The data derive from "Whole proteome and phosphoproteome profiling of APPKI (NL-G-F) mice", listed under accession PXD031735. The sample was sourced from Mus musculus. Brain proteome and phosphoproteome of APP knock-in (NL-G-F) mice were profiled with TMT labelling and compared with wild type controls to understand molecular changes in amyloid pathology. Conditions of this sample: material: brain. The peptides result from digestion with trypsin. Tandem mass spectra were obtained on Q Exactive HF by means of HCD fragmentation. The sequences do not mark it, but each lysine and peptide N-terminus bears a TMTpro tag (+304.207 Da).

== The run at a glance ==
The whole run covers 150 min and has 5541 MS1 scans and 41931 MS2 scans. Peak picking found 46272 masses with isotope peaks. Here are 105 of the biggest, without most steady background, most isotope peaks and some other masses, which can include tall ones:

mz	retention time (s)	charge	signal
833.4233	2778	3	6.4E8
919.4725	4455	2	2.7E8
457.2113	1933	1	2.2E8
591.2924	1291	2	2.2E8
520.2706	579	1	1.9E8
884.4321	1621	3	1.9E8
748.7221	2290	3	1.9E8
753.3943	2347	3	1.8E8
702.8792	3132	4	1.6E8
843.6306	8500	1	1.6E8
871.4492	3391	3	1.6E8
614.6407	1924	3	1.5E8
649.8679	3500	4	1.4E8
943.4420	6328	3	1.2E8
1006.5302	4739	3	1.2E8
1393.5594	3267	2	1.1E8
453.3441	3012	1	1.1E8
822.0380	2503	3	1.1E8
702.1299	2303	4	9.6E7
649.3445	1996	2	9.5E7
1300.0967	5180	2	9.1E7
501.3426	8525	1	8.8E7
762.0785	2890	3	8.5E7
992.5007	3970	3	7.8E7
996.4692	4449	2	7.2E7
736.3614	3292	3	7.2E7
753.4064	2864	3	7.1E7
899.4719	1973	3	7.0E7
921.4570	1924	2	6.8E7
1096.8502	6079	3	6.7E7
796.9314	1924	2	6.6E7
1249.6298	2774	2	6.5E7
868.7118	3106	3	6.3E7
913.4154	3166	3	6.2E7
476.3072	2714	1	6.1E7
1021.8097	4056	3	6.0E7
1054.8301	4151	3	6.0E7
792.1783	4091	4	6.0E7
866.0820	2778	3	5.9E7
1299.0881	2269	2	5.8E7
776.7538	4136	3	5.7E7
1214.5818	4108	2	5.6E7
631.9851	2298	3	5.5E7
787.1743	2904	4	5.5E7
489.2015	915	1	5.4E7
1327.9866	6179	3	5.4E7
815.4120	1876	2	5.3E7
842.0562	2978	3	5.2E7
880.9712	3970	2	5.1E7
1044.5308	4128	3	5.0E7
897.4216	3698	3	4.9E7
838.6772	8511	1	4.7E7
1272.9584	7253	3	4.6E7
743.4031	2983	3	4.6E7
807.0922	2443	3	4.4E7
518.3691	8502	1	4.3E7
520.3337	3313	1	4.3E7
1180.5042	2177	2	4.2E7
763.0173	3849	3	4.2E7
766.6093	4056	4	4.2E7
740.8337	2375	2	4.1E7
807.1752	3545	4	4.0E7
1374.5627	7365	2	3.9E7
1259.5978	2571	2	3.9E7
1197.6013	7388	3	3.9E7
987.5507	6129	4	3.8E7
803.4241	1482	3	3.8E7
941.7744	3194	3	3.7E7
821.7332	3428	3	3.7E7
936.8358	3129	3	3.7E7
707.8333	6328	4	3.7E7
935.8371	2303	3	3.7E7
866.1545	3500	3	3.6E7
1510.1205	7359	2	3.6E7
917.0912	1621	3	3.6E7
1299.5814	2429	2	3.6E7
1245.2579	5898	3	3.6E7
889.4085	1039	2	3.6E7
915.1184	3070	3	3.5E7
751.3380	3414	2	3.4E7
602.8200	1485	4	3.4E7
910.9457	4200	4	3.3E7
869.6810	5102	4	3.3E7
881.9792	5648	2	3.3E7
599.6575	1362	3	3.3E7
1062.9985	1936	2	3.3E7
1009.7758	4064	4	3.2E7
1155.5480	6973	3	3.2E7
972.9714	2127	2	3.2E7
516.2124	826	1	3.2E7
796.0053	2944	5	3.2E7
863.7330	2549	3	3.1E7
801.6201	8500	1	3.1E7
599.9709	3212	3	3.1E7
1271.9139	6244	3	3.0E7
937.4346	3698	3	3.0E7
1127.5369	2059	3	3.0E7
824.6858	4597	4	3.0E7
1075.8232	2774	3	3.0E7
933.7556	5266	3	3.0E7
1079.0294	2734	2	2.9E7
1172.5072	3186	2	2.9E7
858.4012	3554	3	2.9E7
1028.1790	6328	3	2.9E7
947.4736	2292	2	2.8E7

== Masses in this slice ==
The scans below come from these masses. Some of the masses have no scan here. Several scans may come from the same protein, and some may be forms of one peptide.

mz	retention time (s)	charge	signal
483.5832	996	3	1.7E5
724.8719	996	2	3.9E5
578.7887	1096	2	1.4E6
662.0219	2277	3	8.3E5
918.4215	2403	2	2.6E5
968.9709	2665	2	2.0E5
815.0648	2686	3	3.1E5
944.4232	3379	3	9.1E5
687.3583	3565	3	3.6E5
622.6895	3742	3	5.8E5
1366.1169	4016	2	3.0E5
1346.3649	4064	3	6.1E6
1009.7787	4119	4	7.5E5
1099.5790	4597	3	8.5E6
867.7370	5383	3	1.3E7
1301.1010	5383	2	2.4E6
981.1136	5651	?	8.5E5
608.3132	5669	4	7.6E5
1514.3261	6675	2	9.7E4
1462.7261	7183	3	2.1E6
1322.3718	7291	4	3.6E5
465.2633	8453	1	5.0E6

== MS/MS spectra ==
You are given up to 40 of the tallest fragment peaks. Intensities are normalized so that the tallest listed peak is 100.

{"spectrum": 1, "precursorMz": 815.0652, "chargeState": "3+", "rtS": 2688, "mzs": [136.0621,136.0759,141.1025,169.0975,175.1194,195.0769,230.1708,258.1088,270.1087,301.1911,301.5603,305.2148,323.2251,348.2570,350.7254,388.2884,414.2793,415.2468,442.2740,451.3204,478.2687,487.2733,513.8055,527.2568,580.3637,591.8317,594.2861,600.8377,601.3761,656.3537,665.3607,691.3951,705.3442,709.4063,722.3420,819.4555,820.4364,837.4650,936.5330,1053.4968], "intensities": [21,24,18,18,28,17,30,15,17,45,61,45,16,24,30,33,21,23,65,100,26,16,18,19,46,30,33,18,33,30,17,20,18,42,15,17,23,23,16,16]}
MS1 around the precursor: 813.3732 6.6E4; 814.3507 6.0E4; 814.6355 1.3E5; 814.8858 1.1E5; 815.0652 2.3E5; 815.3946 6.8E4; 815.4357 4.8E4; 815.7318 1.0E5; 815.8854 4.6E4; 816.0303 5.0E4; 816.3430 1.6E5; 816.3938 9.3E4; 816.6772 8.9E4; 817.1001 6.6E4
Assigned peaks: 258.1088 = internal QE | 301.1911 = b3-H3PO4^2+ | 305.2148 = tag ion | 350.7254 = b4-H3PO4^2+ | 415.2468 = b5-H3PO4^2+ | 451.3204 = y1 | 527.2568 = b7-H3PO4^2+ | 580.3637 = y2 | 601.3761 = b3-H3PO4 | 691.3951 = y3-H2O | 705.3442 = b10-H3PO4^2+ | 709.4063 = y3 | 819.4555 = y4-H2O | 820.4364 = y4-NH3 | 837.4650 = y4 | 936.5330 = y5 | 1053.4968 = b7-H3PO4
ID: RGT(ph)VEGS(ph)VQEVQEEK 0.99
Protein: PHD finger protein 24 (Phf24, Q80TL4)

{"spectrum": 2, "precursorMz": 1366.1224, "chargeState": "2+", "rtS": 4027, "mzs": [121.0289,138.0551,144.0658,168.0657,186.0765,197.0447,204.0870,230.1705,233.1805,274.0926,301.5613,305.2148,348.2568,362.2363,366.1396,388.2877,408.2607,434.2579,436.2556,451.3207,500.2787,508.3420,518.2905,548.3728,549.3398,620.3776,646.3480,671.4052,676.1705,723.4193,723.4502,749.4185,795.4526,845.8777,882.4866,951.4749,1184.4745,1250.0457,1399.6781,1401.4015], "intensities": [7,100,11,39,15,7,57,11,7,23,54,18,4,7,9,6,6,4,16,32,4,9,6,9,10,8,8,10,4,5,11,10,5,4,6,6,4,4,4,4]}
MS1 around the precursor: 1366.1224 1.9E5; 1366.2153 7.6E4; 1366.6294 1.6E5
Assigned peaks: 305.2148 = tag ion | 408.2607 = a1 | 436.2556 = b1 | 451.3207 = y1 | 549.3398 = b2 | 620.3776 = b3 | 749.4185 = b4 | 795.4526 = y4 | 882.4866 = y5 | 951.4749 = b6
ID: MLAESDDS(ph)GDEESVSQTDK 0.50; alternatively MLAESDDSGDEES(ph)VSQTDK 0.25; alternatively MLAES(ph)DDSGDEESVSQTDK 0.10
The fragments leave the site open.
Protein: Oxysterol-binding protein 1 (Osbp, Q3B7Z2)

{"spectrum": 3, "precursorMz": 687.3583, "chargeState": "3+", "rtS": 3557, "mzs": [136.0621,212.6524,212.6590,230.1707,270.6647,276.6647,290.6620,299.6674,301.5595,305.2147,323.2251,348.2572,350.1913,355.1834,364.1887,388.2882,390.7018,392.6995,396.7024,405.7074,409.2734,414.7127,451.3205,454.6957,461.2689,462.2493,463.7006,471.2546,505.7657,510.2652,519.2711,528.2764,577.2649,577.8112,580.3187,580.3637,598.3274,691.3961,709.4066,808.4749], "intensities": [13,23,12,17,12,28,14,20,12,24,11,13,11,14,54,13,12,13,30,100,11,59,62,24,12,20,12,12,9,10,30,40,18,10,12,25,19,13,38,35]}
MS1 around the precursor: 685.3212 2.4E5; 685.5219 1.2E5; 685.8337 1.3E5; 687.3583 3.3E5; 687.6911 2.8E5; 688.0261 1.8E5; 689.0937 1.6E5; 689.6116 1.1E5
Assigned peaks: 299.6674 = b3-H3PO4^2+ | 305.2147 = tag ion | 364.1887 = b4-H3PO4^2+ | 414.7127 = b5-H3PO4^2+ | 451.3205 = y1 | 454.6957 = b5-H2O^2+ | 461.2689 = b2-H3PO4 | 463.7006 = b5^2+ | 471.2546 = b6-H3PO4^2+ | 528.2764 = b7-H3PO4^2+ | 577.2649 = b7^2+ | 577.8112 = b8-H3PO4^2+ | 580.3637 = y2 | 598.3274 = b3-H3PO4 | 691.3961 = y3-H2O | 709.4066 = y3 | 808.4749 = y4
ID: S(ph)SHETLNVVEEK 0.65; alternatively SS(ph)HETLNVVEEK 0.35
The fragments leave the site open.
Protein: Band 4.1-like protein 2 (Epb41l2, O70318)

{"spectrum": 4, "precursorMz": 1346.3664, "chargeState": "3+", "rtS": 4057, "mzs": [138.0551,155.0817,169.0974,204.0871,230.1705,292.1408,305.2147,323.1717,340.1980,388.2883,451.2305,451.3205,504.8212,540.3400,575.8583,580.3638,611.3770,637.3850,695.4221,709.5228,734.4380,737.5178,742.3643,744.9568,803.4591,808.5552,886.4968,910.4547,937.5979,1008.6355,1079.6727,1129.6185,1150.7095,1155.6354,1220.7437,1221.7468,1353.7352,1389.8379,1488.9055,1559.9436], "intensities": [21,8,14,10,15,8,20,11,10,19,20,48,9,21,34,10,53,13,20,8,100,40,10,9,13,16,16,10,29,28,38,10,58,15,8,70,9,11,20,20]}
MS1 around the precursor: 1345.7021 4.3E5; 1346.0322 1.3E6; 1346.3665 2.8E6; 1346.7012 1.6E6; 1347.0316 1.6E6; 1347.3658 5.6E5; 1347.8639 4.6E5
Assigned peaks: 155.0817 = internal PG | 169.0974 = internal AP | 292.1408 = internal PGH | 305.2147 = tag ion | 323.1717 = internal APGP | 451.2305 = internal PGPAQ | 451.3205 = y1 | 504.8212 = b4^2+ | 540.3400 = b5^2+ | 575.8583 = b6^2+ | 580.3638 = y2 | 611.3770 = b7^2+ | 637.3850 = y3 | 695.4221 = b9^2+ | 709.5228 = a1 | 734.4380 = y4 | 737.5178 = b1 | 744.9568 = b10^2+ | 803.4591 = y5-H3PO4 | 808.5552 = b2 | 937.5979 = b3 | 1008.6355 = b4 | 1079.6727 = b5 | 1150.7095 = b6 | 1221.7468 = b7 | 1389.8379 = b9 | 1488.9055 = b10 | 1559.9436 = b11
ID: KAEAAAAPAVAPGPAQPGHVS(ph)PTPATTS(ph)PGEK selected as M+1 0.50; alternatively KAEAAAAPAVAPGPAQPGHVSPT(ph)PATTS(ph)PGEK selected as M+1 0.25; alternatively KAEAAAAPAVAPGPAQPGHVSPTPATT(ph)S(ph)PGEK selected as M+1 0.05
The fragments leave the site open.
Protein: Numb-like protein (Numbl, O08919), if the peptide is right

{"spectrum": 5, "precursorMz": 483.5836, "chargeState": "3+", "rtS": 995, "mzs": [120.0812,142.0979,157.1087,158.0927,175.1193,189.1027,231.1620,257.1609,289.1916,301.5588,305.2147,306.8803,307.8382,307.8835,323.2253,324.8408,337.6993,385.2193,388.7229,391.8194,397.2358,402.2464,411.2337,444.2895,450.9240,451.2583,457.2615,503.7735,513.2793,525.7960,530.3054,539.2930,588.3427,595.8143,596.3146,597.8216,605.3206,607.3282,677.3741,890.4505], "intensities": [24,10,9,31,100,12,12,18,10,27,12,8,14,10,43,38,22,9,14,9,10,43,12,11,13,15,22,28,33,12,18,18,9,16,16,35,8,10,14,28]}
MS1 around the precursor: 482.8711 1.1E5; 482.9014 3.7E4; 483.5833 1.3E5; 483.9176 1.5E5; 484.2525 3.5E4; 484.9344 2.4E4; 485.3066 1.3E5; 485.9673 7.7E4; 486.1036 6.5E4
Assigned peaks: 120.0812 = imm(F) | 157.1087 = y1-H2O | 158.0927 = y1-NH3 | 175.1193 = y1 | 231.1620 = b1^2+ | 257.1609 = y2-NH3 | 305.2147 = tag ion | 337.6993 = b4-H3PO4^2+ | 385.2193 = y4-NH3 | 402.2464 = y4 | 411.2337 = b5-H3PO4^2+ | 450.9240 = precursor-H3PO4^3+ | 451.2583 = precursor-H3PO4^3+ 13C | 503.7735 = b7-H3PO4^2+ | 513.2793 = y5-NH3 | 530.3054 = y5 | 539.2930 = b8-H3PO4^2+ | 588.3427 = b3-NH3 | 677.3741 = y6 | 890.4505 = y9-H3PO4
ID: RSGS(ph)FQGAVR 0.95; alternatively RS(ph)GSFQGAVR 0.05
The fragments leave the site open.
Protein: Calcium-transporting ATPase (Atp2b3, A2ALL9)

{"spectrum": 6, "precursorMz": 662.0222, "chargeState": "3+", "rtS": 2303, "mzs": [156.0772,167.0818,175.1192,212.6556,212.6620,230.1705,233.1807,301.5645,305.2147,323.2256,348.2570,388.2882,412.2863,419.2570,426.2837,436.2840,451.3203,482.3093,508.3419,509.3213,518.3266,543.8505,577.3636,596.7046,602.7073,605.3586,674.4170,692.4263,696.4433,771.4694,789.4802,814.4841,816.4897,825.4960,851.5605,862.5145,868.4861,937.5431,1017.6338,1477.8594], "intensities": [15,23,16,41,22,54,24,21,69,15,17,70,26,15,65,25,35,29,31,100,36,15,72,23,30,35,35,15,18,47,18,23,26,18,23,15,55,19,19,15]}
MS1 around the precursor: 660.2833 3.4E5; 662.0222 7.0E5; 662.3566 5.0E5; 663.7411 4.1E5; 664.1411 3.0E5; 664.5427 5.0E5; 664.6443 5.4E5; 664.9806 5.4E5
Assigned peaks: 305.2147 = tag ion | 419.2570 = b2 | 426.2837 = b3^2+ | 451.3203 = y1 | 508.3419 = y2 | 509.3213 = b5-H3PO4^2+ | 577.3636 = y3-H3PO4 | 674.4170 = y4-H3PO4 | 771.4694 = y5-H3PO4 | 851.5605 = b3 | 1017.6338 = b5-H3PO4
ID: GGKPS(ph)PPS(ph)GK 0.99
Protein: Cyclin-L2 (Ccnl2, Q9JJA7)

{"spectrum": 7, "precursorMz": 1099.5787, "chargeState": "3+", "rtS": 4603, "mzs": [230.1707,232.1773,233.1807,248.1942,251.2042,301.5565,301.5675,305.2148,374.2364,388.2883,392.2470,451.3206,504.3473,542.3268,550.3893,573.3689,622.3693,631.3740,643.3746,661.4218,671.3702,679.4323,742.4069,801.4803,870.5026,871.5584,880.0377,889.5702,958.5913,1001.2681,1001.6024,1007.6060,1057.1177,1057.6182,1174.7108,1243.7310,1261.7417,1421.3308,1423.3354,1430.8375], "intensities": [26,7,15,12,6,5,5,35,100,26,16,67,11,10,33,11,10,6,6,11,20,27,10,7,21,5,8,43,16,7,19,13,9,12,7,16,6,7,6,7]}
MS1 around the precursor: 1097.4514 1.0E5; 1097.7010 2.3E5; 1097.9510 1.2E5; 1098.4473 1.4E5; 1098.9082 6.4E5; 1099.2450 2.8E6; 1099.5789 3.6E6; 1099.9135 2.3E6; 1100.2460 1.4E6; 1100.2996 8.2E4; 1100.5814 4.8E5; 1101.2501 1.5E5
Assigned peaks: 622.3693 = b8^2+ | 661.4218 = b3 | 871.5584 = b5 | 1243.7310 = b8
ID: RVTPLPFQPQAS(ph)SHETLN(deam)VVEEK selected as M+1 0.20; alternatively RVTPLPFQPQ(deam)AS(ph)SHETLNVVEEK selected as M+1 0.15; alternatively RVTPLPFQPQASSHET(ph)LNVVEEK selected as M+2 0.10; alternatively RVTPLPFQPQAS(ph)SHETLNVVEEK selected as M+2 0.05
Protein: Band 4.1-like protein 2 (Epb41l2, O70318), if the peptide is right

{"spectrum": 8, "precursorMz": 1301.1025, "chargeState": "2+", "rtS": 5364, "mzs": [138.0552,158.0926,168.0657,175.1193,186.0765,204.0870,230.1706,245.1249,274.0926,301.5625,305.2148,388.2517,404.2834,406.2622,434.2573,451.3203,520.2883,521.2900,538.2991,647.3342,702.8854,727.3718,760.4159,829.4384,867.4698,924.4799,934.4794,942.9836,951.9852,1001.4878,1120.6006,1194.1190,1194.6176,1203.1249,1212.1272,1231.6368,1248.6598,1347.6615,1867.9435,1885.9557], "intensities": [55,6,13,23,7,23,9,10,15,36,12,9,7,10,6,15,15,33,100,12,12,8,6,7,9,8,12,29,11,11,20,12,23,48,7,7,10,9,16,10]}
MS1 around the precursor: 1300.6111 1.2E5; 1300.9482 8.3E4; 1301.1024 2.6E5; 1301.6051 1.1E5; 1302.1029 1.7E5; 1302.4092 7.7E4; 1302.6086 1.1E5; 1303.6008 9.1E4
Assigned peaks: 158.0926 = y1-NH3 | 175.1193 = y1 | 245.1249 = y2-NH3 | 305.2148 = tag ion | 406.2622 = b1 | 520.2883 = y4-H2O | 521.2900 = b2 | 538.2991 = y4 | 647.3342 = b4-H3PO4 | 702.8854 = y12^2+ | 760.4159 = b5-H3PO4 | 924.4799 = y8 | 1120.6006 = y10 | 1231.6368 = y11-NH3 | 1248.6598 = y11
ID: TDGS(ph)IS(ph)GDRQPVTVADYISR 0.98
Protein: RNA-binding protein FXR2 (Fxr2, Q9WVR4)

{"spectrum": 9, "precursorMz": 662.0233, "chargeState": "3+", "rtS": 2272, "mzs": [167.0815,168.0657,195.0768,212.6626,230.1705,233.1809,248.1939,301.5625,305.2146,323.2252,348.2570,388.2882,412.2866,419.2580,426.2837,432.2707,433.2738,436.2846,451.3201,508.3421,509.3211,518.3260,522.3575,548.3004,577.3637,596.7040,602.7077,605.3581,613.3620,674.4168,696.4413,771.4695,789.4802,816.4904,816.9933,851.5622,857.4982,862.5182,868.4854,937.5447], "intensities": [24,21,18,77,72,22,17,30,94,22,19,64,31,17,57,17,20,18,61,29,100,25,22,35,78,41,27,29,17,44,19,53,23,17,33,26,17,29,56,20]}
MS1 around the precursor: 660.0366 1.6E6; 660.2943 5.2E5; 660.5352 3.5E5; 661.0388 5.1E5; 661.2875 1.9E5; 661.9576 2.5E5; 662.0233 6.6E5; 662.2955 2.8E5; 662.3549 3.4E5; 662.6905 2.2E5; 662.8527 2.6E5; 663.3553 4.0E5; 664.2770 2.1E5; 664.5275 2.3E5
The same precursor as scan 6. The peaks in common include that scan's b2, b3, b3^2+, y1 and y2.
Assigned peaks: 305.2146 = tag ion | 419.2580 = b2 | 426.2837 = b3^2+ | 451.3201 = y1 | 508.3421 = y2 | 509.3211 = b5-H3PO4^2+ | 577.3637 = y3-H3PO4 | 674.4168 = y4-H3PO4 | 771.4695 = y5-H3PO4 | 851.5622 = b3
ID: GGKPS(ph)PPS(ph)GK 0.99
Protein: Cyclin-L2 (Ccnl2, Q9JJA7)

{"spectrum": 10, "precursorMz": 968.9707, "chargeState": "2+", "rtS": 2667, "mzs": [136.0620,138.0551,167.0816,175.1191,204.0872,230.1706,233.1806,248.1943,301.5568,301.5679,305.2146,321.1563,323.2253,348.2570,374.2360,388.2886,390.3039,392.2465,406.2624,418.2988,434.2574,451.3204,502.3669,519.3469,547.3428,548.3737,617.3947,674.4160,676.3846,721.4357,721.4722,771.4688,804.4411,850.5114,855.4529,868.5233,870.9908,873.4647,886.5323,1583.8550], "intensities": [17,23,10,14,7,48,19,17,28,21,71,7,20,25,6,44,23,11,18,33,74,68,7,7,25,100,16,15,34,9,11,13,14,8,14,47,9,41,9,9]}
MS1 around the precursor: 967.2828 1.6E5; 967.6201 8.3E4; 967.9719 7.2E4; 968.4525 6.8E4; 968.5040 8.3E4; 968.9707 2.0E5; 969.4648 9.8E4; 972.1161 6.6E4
Assigned peaks: 305.2146 = tag ion | 406.2624 = a1 | 434.2574 = b1 | 451.3204 = y1 | 519.3469 = a2 | 547.3428 = b2 | 548.3737 = y2 | 617.3947 = y3-H3PO4 | 674.4160 = y4-H3PO4 | 676.3846 = b3 | 771.4688 = y5-H3PO4 | 804.4411 = b4 | 868.5233 = y6-H3PO4 | 873.4647 = b5-H3PO4
ID: EIEQS(ph)PPGS(ph)PK 0.99
Protein: Calcium-binding tyrosine phosphorylation-regulated protein (Cabyr, Q9D424)

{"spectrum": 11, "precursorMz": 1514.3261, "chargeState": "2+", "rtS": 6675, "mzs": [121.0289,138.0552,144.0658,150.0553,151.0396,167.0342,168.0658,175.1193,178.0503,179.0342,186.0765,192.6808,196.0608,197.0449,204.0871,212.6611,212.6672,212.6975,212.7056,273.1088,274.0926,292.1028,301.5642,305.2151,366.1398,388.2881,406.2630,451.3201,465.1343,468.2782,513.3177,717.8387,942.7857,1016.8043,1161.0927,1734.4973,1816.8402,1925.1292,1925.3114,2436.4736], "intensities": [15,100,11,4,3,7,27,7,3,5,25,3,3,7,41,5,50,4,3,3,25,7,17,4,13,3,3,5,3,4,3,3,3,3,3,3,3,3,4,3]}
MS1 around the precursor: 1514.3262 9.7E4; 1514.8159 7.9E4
Assigned peaks: nothing assigned
ID: not identified

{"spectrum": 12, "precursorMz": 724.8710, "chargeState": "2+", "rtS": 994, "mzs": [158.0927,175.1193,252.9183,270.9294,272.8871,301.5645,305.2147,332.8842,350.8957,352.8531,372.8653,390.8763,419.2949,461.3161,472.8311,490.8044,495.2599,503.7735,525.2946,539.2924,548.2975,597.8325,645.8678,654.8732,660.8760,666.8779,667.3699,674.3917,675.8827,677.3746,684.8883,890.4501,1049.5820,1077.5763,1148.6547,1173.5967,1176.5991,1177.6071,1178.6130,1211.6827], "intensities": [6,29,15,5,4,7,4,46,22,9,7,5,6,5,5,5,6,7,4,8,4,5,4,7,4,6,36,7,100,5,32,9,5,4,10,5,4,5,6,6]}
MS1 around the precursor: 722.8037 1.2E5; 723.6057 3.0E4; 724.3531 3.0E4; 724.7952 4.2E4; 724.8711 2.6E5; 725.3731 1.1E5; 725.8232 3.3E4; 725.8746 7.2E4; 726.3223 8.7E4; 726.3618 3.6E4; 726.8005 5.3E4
Assigned peaks: 158.0927 = y1-NH3 | 175.1193 = y1 | 305.2147 = tag ion | 461.3161 = b1 | 503.7735 = b7-H3PO4^2+ | 539.2924 = b8-H3PO4^2+ | 674.3917 = b4-H3PO4 | 675.8827 = precursor-H3PO4^2+ | 677.3746 = y6 | 890.4501 = y9-H3PO4 | 1077.5763 = b8-H3PO4
ID: RSGS(ph)FQGAVR 0.70; alternatively RS(ph)GSFQGAVR 0.25
The fragments leave the site open.
Protein: Calcium-transporting ATPase (Atp2b3, A2ALL9)

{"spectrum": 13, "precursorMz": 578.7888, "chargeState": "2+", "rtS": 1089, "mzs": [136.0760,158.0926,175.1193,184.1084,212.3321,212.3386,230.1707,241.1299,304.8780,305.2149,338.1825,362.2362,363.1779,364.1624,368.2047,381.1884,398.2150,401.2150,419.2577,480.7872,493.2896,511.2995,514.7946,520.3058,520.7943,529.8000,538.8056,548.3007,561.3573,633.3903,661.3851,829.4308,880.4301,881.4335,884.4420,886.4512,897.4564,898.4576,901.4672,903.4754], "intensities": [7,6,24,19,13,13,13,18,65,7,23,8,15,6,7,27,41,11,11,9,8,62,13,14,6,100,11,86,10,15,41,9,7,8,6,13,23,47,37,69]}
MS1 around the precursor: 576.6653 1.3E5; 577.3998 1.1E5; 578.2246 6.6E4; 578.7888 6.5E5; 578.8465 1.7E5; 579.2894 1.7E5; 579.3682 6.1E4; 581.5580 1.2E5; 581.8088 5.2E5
Assigned peaks: 158.0926 = y1-NH3 | 175.1193 = y1 | 305.2149 = tag ion | 362.2362 = b1 | 398.2150 = y4-H3PO4 | 419.2577 = b2 | 511.2995 = y5-H3PO4 | 520.3058 = a3 | 529.8000 = precursor-H3PO4^2+ | 548.3007 = b3 | 633.3903 = a4 | 661.3851 = b4
ID: GGELPGS(ph)R 0.99
Protein: PHD finger protein 24 (Phf24, Q80TL4)

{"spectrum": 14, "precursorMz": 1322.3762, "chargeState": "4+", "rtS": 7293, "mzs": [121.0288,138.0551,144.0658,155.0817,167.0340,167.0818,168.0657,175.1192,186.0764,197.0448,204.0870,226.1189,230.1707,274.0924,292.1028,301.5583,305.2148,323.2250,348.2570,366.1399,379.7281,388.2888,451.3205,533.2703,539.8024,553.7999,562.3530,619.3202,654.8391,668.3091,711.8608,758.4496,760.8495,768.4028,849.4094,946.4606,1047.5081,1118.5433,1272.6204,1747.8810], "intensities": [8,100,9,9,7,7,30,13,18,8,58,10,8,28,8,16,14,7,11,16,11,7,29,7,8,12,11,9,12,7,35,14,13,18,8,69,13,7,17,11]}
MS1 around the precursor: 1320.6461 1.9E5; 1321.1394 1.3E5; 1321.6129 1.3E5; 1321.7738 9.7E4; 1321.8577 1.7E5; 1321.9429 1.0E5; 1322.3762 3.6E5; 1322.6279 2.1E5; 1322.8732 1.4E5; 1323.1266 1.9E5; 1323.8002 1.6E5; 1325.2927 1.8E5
Assigned peaks: nothing assigned
ID: unassigned

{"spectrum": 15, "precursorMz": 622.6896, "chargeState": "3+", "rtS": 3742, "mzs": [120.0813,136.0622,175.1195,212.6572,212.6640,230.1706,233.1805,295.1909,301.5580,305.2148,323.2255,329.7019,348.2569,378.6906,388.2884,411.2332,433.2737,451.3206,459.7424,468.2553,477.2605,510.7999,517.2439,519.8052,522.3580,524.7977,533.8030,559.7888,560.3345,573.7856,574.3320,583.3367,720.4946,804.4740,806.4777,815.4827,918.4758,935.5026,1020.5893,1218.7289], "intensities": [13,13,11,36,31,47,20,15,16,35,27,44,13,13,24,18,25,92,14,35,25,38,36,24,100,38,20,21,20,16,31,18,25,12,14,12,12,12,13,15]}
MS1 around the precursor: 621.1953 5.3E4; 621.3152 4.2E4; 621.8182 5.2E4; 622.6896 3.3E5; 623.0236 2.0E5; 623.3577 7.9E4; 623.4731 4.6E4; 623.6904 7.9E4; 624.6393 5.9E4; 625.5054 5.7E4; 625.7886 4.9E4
Assigned peaks: 295.1909 = b2^2+ | 305.2148 = tag ion | 329.7019 = b3-H3PO4^2+ | 378.6906 = b3^2+ | 411.2332 = b4-H3PO4^2+ | 433.2737 = b1 | 451.3206 = y1 | 468.2553 = b5-H3PO4^2+ | 517.2439 = b5^2+ | 522.3580 = y2 | 524.7977 = b6-H3PO4^2+ | 573.7856 = b6^2+ | 574.3320 = b7-H3PO4^2+ | 720.4946 = y4 | 935.5026 = b5-H3PO4
ID: QRS(ph)YNLVVAK 0.99
Protein: Band 4.1-like protein 2 (Epb41l2, O70318)

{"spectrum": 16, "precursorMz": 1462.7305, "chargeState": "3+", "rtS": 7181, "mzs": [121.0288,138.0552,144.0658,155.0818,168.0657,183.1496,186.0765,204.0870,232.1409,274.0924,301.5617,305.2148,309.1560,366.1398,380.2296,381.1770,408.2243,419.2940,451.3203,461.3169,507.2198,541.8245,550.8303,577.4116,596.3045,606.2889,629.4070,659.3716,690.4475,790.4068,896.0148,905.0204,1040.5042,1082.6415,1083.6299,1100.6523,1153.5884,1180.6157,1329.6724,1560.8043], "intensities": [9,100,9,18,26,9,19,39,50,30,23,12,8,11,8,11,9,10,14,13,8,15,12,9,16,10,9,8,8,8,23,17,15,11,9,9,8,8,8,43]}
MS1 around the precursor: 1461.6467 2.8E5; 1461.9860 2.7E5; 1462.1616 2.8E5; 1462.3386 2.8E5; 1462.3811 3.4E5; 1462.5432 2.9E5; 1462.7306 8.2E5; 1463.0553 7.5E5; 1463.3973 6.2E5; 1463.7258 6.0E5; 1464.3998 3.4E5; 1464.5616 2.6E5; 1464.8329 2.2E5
Assigned peaks: 232.1409 = y2 | 305.2148 = tag ion | 309.1560 = internal PGPG | 381.1770 = internal PPGE | 408.2243 = internal PGPGV | 461.3169 = b1 | 550.8303 = b7-H3PO4^2+ | 629.4070 = b3-H3PO4 | 790.4068 = y7 | 905.0204 = b15-H3PO4^2+ | 1040.5042 = y9 | 1100.6523 = b7-H3PO4 | 1153.5884 = y10 | 1180.6157 = b7-H2O | 1560.8043 = y15
ID: RVS(ph)RSLDGAPIGVVDQS(ph)PPGEGSVPGPGVISYTTIQDGR selected as M+1 0.30; alternatively RVS(ph)RSLDGAPIGVVDQSPPGEGS(ph)VPGPGVISYTTIQDGR selected as M+1 0.15; alternatively RVSRS(ph)LDGAPIGVVDQS(ph)PPGEGSVPGPGVISYTTIQDGR selected as M+1 0.10
The fragments leave the site open.
Protein: Band 4.1-like protein 2 (Epb41l2, O70318), if the peptide is right

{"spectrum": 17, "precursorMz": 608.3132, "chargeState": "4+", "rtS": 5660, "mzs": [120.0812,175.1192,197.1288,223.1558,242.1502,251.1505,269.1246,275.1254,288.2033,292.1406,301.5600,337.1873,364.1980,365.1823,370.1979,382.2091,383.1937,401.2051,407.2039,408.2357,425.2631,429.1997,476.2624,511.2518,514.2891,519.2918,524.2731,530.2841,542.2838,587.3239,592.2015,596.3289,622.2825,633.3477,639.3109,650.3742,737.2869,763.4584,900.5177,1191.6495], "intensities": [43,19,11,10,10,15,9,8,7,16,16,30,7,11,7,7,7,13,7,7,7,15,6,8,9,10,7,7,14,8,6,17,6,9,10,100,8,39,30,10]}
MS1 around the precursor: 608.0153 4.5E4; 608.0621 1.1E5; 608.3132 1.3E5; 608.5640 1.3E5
Assigned peaks: nothing assigned
ID: unassigned

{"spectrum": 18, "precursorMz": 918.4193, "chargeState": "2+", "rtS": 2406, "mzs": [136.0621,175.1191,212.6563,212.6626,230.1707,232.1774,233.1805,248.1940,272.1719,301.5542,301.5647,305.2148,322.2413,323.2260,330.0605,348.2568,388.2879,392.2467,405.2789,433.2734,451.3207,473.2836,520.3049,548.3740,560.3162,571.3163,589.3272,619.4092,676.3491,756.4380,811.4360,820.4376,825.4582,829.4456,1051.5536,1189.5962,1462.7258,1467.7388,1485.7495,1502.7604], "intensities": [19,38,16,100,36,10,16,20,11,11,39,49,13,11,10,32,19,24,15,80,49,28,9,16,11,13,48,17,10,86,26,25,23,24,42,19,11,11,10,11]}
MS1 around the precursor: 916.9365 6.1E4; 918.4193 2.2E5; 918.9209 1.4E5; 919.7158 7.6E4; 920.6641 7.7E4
Assigned peaks: 175.1191 = y1 | 305.2148 = tag ion | 405.2789 = a1 | 433.2734 = b1 | 473.2836 = y4 | 520.3049 = b2 | 560.3162 = y5 | 589.3272 = b3-H3PO4 | 756.4380 = y7 | 825.4582 = y8-H3PO4 | 1051.5536 = y10-H3PO4
ID: QSS(ph)PES(ph)PVSGLQR 0.99
Protein: Interleukin-1 receptor-associated kinase 1 (Irak1, B1AUW6)

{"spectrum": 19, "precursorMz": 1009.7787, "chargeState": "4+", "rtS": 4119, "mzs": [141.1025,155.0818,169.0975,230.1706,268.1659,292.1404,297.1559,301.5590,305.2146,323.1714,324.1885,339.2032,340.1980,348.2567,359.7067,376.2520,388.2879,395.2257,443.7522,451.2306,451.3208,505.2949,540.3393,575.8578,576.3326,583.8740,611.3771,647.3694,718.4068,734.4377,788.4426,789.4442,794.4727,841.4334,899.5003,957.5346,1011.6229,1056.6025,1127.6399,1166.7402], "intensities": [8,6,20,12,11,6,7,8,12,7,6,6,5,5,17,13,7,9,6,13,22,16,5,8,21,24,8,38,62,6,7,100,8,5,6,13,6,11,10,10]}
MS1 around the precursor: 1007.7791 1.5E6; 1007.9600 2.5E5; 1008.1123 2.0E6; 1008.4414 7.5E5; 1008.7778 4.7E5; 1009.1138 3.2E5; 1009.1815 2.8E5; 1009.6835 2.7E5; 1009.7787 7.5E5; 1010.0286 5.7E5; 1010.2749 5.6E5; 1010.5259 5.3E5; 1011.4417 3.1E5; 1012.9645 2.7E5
Assigned peaks: 305.2146 = tag ion | 451.3208 = y1 | 540.3393 = b5^2+ | 575.8578 = b6^2+ | 611.3771 = b7^2+ | 734.4377 = y4
ID: KAEAAAAPAVAPGPAQPGHVS(ph)PTPATTS(ph)PGEK 0.25; alternatively KAEAAAAPAVAPGPAQPGHVSPT(ph)PATTS(ph)PGEK 0.10
The fragments leave the site open.
Protein: Numb-like protein (Numbl, O08919), if the peptide is right

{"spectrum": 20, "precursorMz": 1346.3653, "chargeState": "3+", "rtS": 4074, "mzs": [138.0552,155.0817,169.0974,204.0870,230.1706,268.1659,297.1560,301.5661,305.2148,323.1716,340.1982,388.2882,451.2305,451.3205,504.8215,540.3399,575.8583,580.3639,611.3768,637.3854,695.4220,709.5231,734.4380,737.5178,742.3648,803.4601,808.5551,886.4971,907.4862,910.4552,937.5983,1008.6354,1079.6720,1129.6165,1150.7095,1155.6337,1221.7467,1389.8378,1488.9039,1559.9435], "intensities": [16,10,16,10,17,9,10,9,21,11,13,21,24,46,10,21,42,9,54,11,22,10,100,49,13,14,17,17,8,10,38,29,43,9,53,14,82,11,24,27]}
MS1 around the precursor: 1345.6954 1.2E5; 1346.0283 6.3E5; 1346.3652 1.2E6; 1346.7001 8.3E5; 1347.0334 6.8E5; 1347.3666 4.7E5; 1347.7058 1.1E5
Assigned peaks: 155.0817 = internal PG | 169.0974 = internal AP | 268.1659 = internal PAV | 297.1560 = internal PAQ | 305.2148 = tag ion | 323.1716 = internal APGP | 451.2305 = internal PGPAQ | 451.3205 = y1 | 504.8215 = b4^2+ | 540.3399 = b5^2+ | 575.8583 = b6^2+ | 580.3639 = y2 | 611.3768 = b7^2+ | 637.3854 = y3 | 695.4220 = b9^2+ | 709.5231 = a1 | 734.4380 = y4 | 737.5178 = b1 | 803.4601 = y5-H3PO4 | 808.5551 = b2 | 937.5983 = b3 | 1008.6354 = b4 | 1079.6720 = b5 | 1150.7095 = b6 | 1221.7467 = b7 | 1389.8378 = b9 | 1488.9039 = b10 | 1559.9435 = b11
ID: KAEAAAAPAVAPGPAQPGHVS(ph)PTPATTS(ph)PGEK selected as M+1 0.50; alternatively KAEAAAAPAVAPGPAQPGHVSPT(ph)PATTS(ph)PGEK selected as M+1 0.25; alternatively KAEAAAAPAVAPGPAQPGHVSPTPATT(ph)S(ph)PGEK selected as M+1 0.10; alternatively KAEAAAAPAVAPGPAQPGHVSPTPAT(ph)TS(ph)PGEK selected as M+1 0.05
The fragments leave the site open.
Protein: Numb-like protein (Numbl, O08919)

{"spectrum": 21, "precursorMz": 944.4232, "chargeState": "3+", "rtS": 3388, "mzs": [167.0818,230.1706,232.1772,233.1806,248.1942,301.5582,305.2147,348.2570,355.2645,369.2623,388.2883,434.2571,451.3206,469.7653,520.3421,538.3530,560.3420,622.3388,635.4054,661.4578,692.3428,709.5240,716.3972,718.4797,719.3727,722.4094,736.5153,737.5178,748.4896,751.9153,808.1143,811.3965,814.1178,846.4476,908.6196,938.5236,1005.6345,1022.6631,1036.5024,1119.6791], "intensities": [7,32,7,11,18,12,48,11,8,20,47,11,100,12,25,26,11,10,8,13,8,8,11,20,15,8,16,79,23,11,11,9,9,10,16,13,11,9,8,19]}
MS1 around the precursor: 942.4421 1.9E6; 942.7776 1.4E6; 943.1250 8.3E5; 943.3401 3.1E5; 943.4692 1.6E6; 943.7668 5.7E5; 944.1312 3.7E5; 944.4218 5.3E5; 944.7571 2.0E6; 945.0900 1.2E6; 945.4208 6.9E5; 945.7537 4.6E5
Assigned peaks: 305.2147 = tag ion | 434.2571 = b1 | 451.3206 = y1 | 661.4578 = y3 | 692.3428 = b3 | 718.4797 = y4 | 719.3727 = b7-H3PO4^2+
ID: EEEKES(ph)DS(ph)DS(ph)EGPIK 0.85
Protein: Phosphatase and actin regulator 4 (Phactr4, Q501J7)

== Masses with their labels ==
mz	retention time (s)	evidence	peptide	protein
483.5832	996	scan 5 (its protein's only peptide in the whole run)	RSGS(ph)FQGAVR (site uncertain)	Atp2b3 (rests on one peptide)
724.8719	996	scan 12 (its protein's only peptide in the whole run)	RSGS(ph)FQGAVR (site uncertain)	Atp2b3 (rests on one peptide)
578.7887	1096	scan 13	GGELPGS(ph)R	Phf24
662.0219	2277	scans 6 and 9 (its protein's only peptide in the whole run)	GGKPS(ph)PPS(ph)GK	Ccnl2 (rests on one peptide)
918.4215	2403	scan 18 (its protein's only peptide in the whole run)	QSS(ph)PES(ph)PVSGLQR	Irak1 (rests on one peptide)
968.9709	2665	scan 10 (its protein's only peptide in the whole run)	EIEQS(ph)PPGS(ph)PK	Cabyr (rests on one peptide)
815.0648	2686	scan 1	RGT(ph)VEGS(ph)VQEVQEEK	Phf24
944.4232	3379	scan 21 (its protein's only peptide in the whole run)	EEEKES(ph)DS(ph)DS(ph)EGPIK	Phactr4 (rests on one peptide)
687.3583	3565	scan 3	S(ph)SHETLNVVEEK (site uncertain)	Epb41l2
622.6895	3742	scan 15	QRS(ph)YNLVVAK	Epb41l2
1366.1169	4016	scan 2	MLAESDDS(ph)GDEESVSQTDK (site uncertain)	Osbp
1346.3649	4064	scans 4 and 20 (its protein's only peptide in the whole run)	KAEAAAAPAVAPGPAQPGHVS(ph)PTPATTS(ph)PGEK selected as M+1 (site uncertain)	Numbl (rests on one peptide)
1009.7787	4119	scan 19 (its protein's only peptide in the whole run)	KAEAAAAPAVAPGPAQPGHVS(ph)PTPATTS(ph)PGEK (only a guess)	Numbl, if the peptide is right (rests on one peptide)
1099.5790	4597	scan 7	RVTPLPFQPQAS(ph)SHETLN(deam)VVEEK selected as M+1 (only a guess)	Epb41l2, if the peptide is right
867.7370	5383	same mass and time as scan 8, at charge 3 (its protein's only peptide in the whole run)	TDGS(ph)IS(ph)GDRQPVTVADYISR	Fxr2 (rests on one peptide)
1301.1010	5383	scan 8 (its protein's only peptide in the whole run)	TDGS(ph)IS(ph)GDRQPVTVADYISR	Fxr2 (rests on one peptide)
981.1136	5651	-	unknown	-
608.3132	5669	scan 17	unknown	-
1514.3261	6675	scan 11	unknown	-
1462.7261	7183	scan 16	RVS(ph)RSLDGAPIGVVDQS(ph)PPGEGSVPGPGVISYTTIQDGR selected as M+1 (only a guess)	Epb41l2, if the peptide is right
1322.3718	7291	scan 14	unknown	-
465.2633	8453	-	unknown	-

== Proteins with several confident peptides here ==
- Scans 1 and 13: 2 peptides of PHD finger protein 24 (Phf24, Q80TL4). These scans cover residues 37-59 of its 400 residues.
- Scans 3 and 15: 2 peptides of Band 4.1-like protein 2 (Epb41l2, O70318). These scans cover residues 84-93 and 665-676 of its 988 residues. Scans 7 and 16 may belong here too.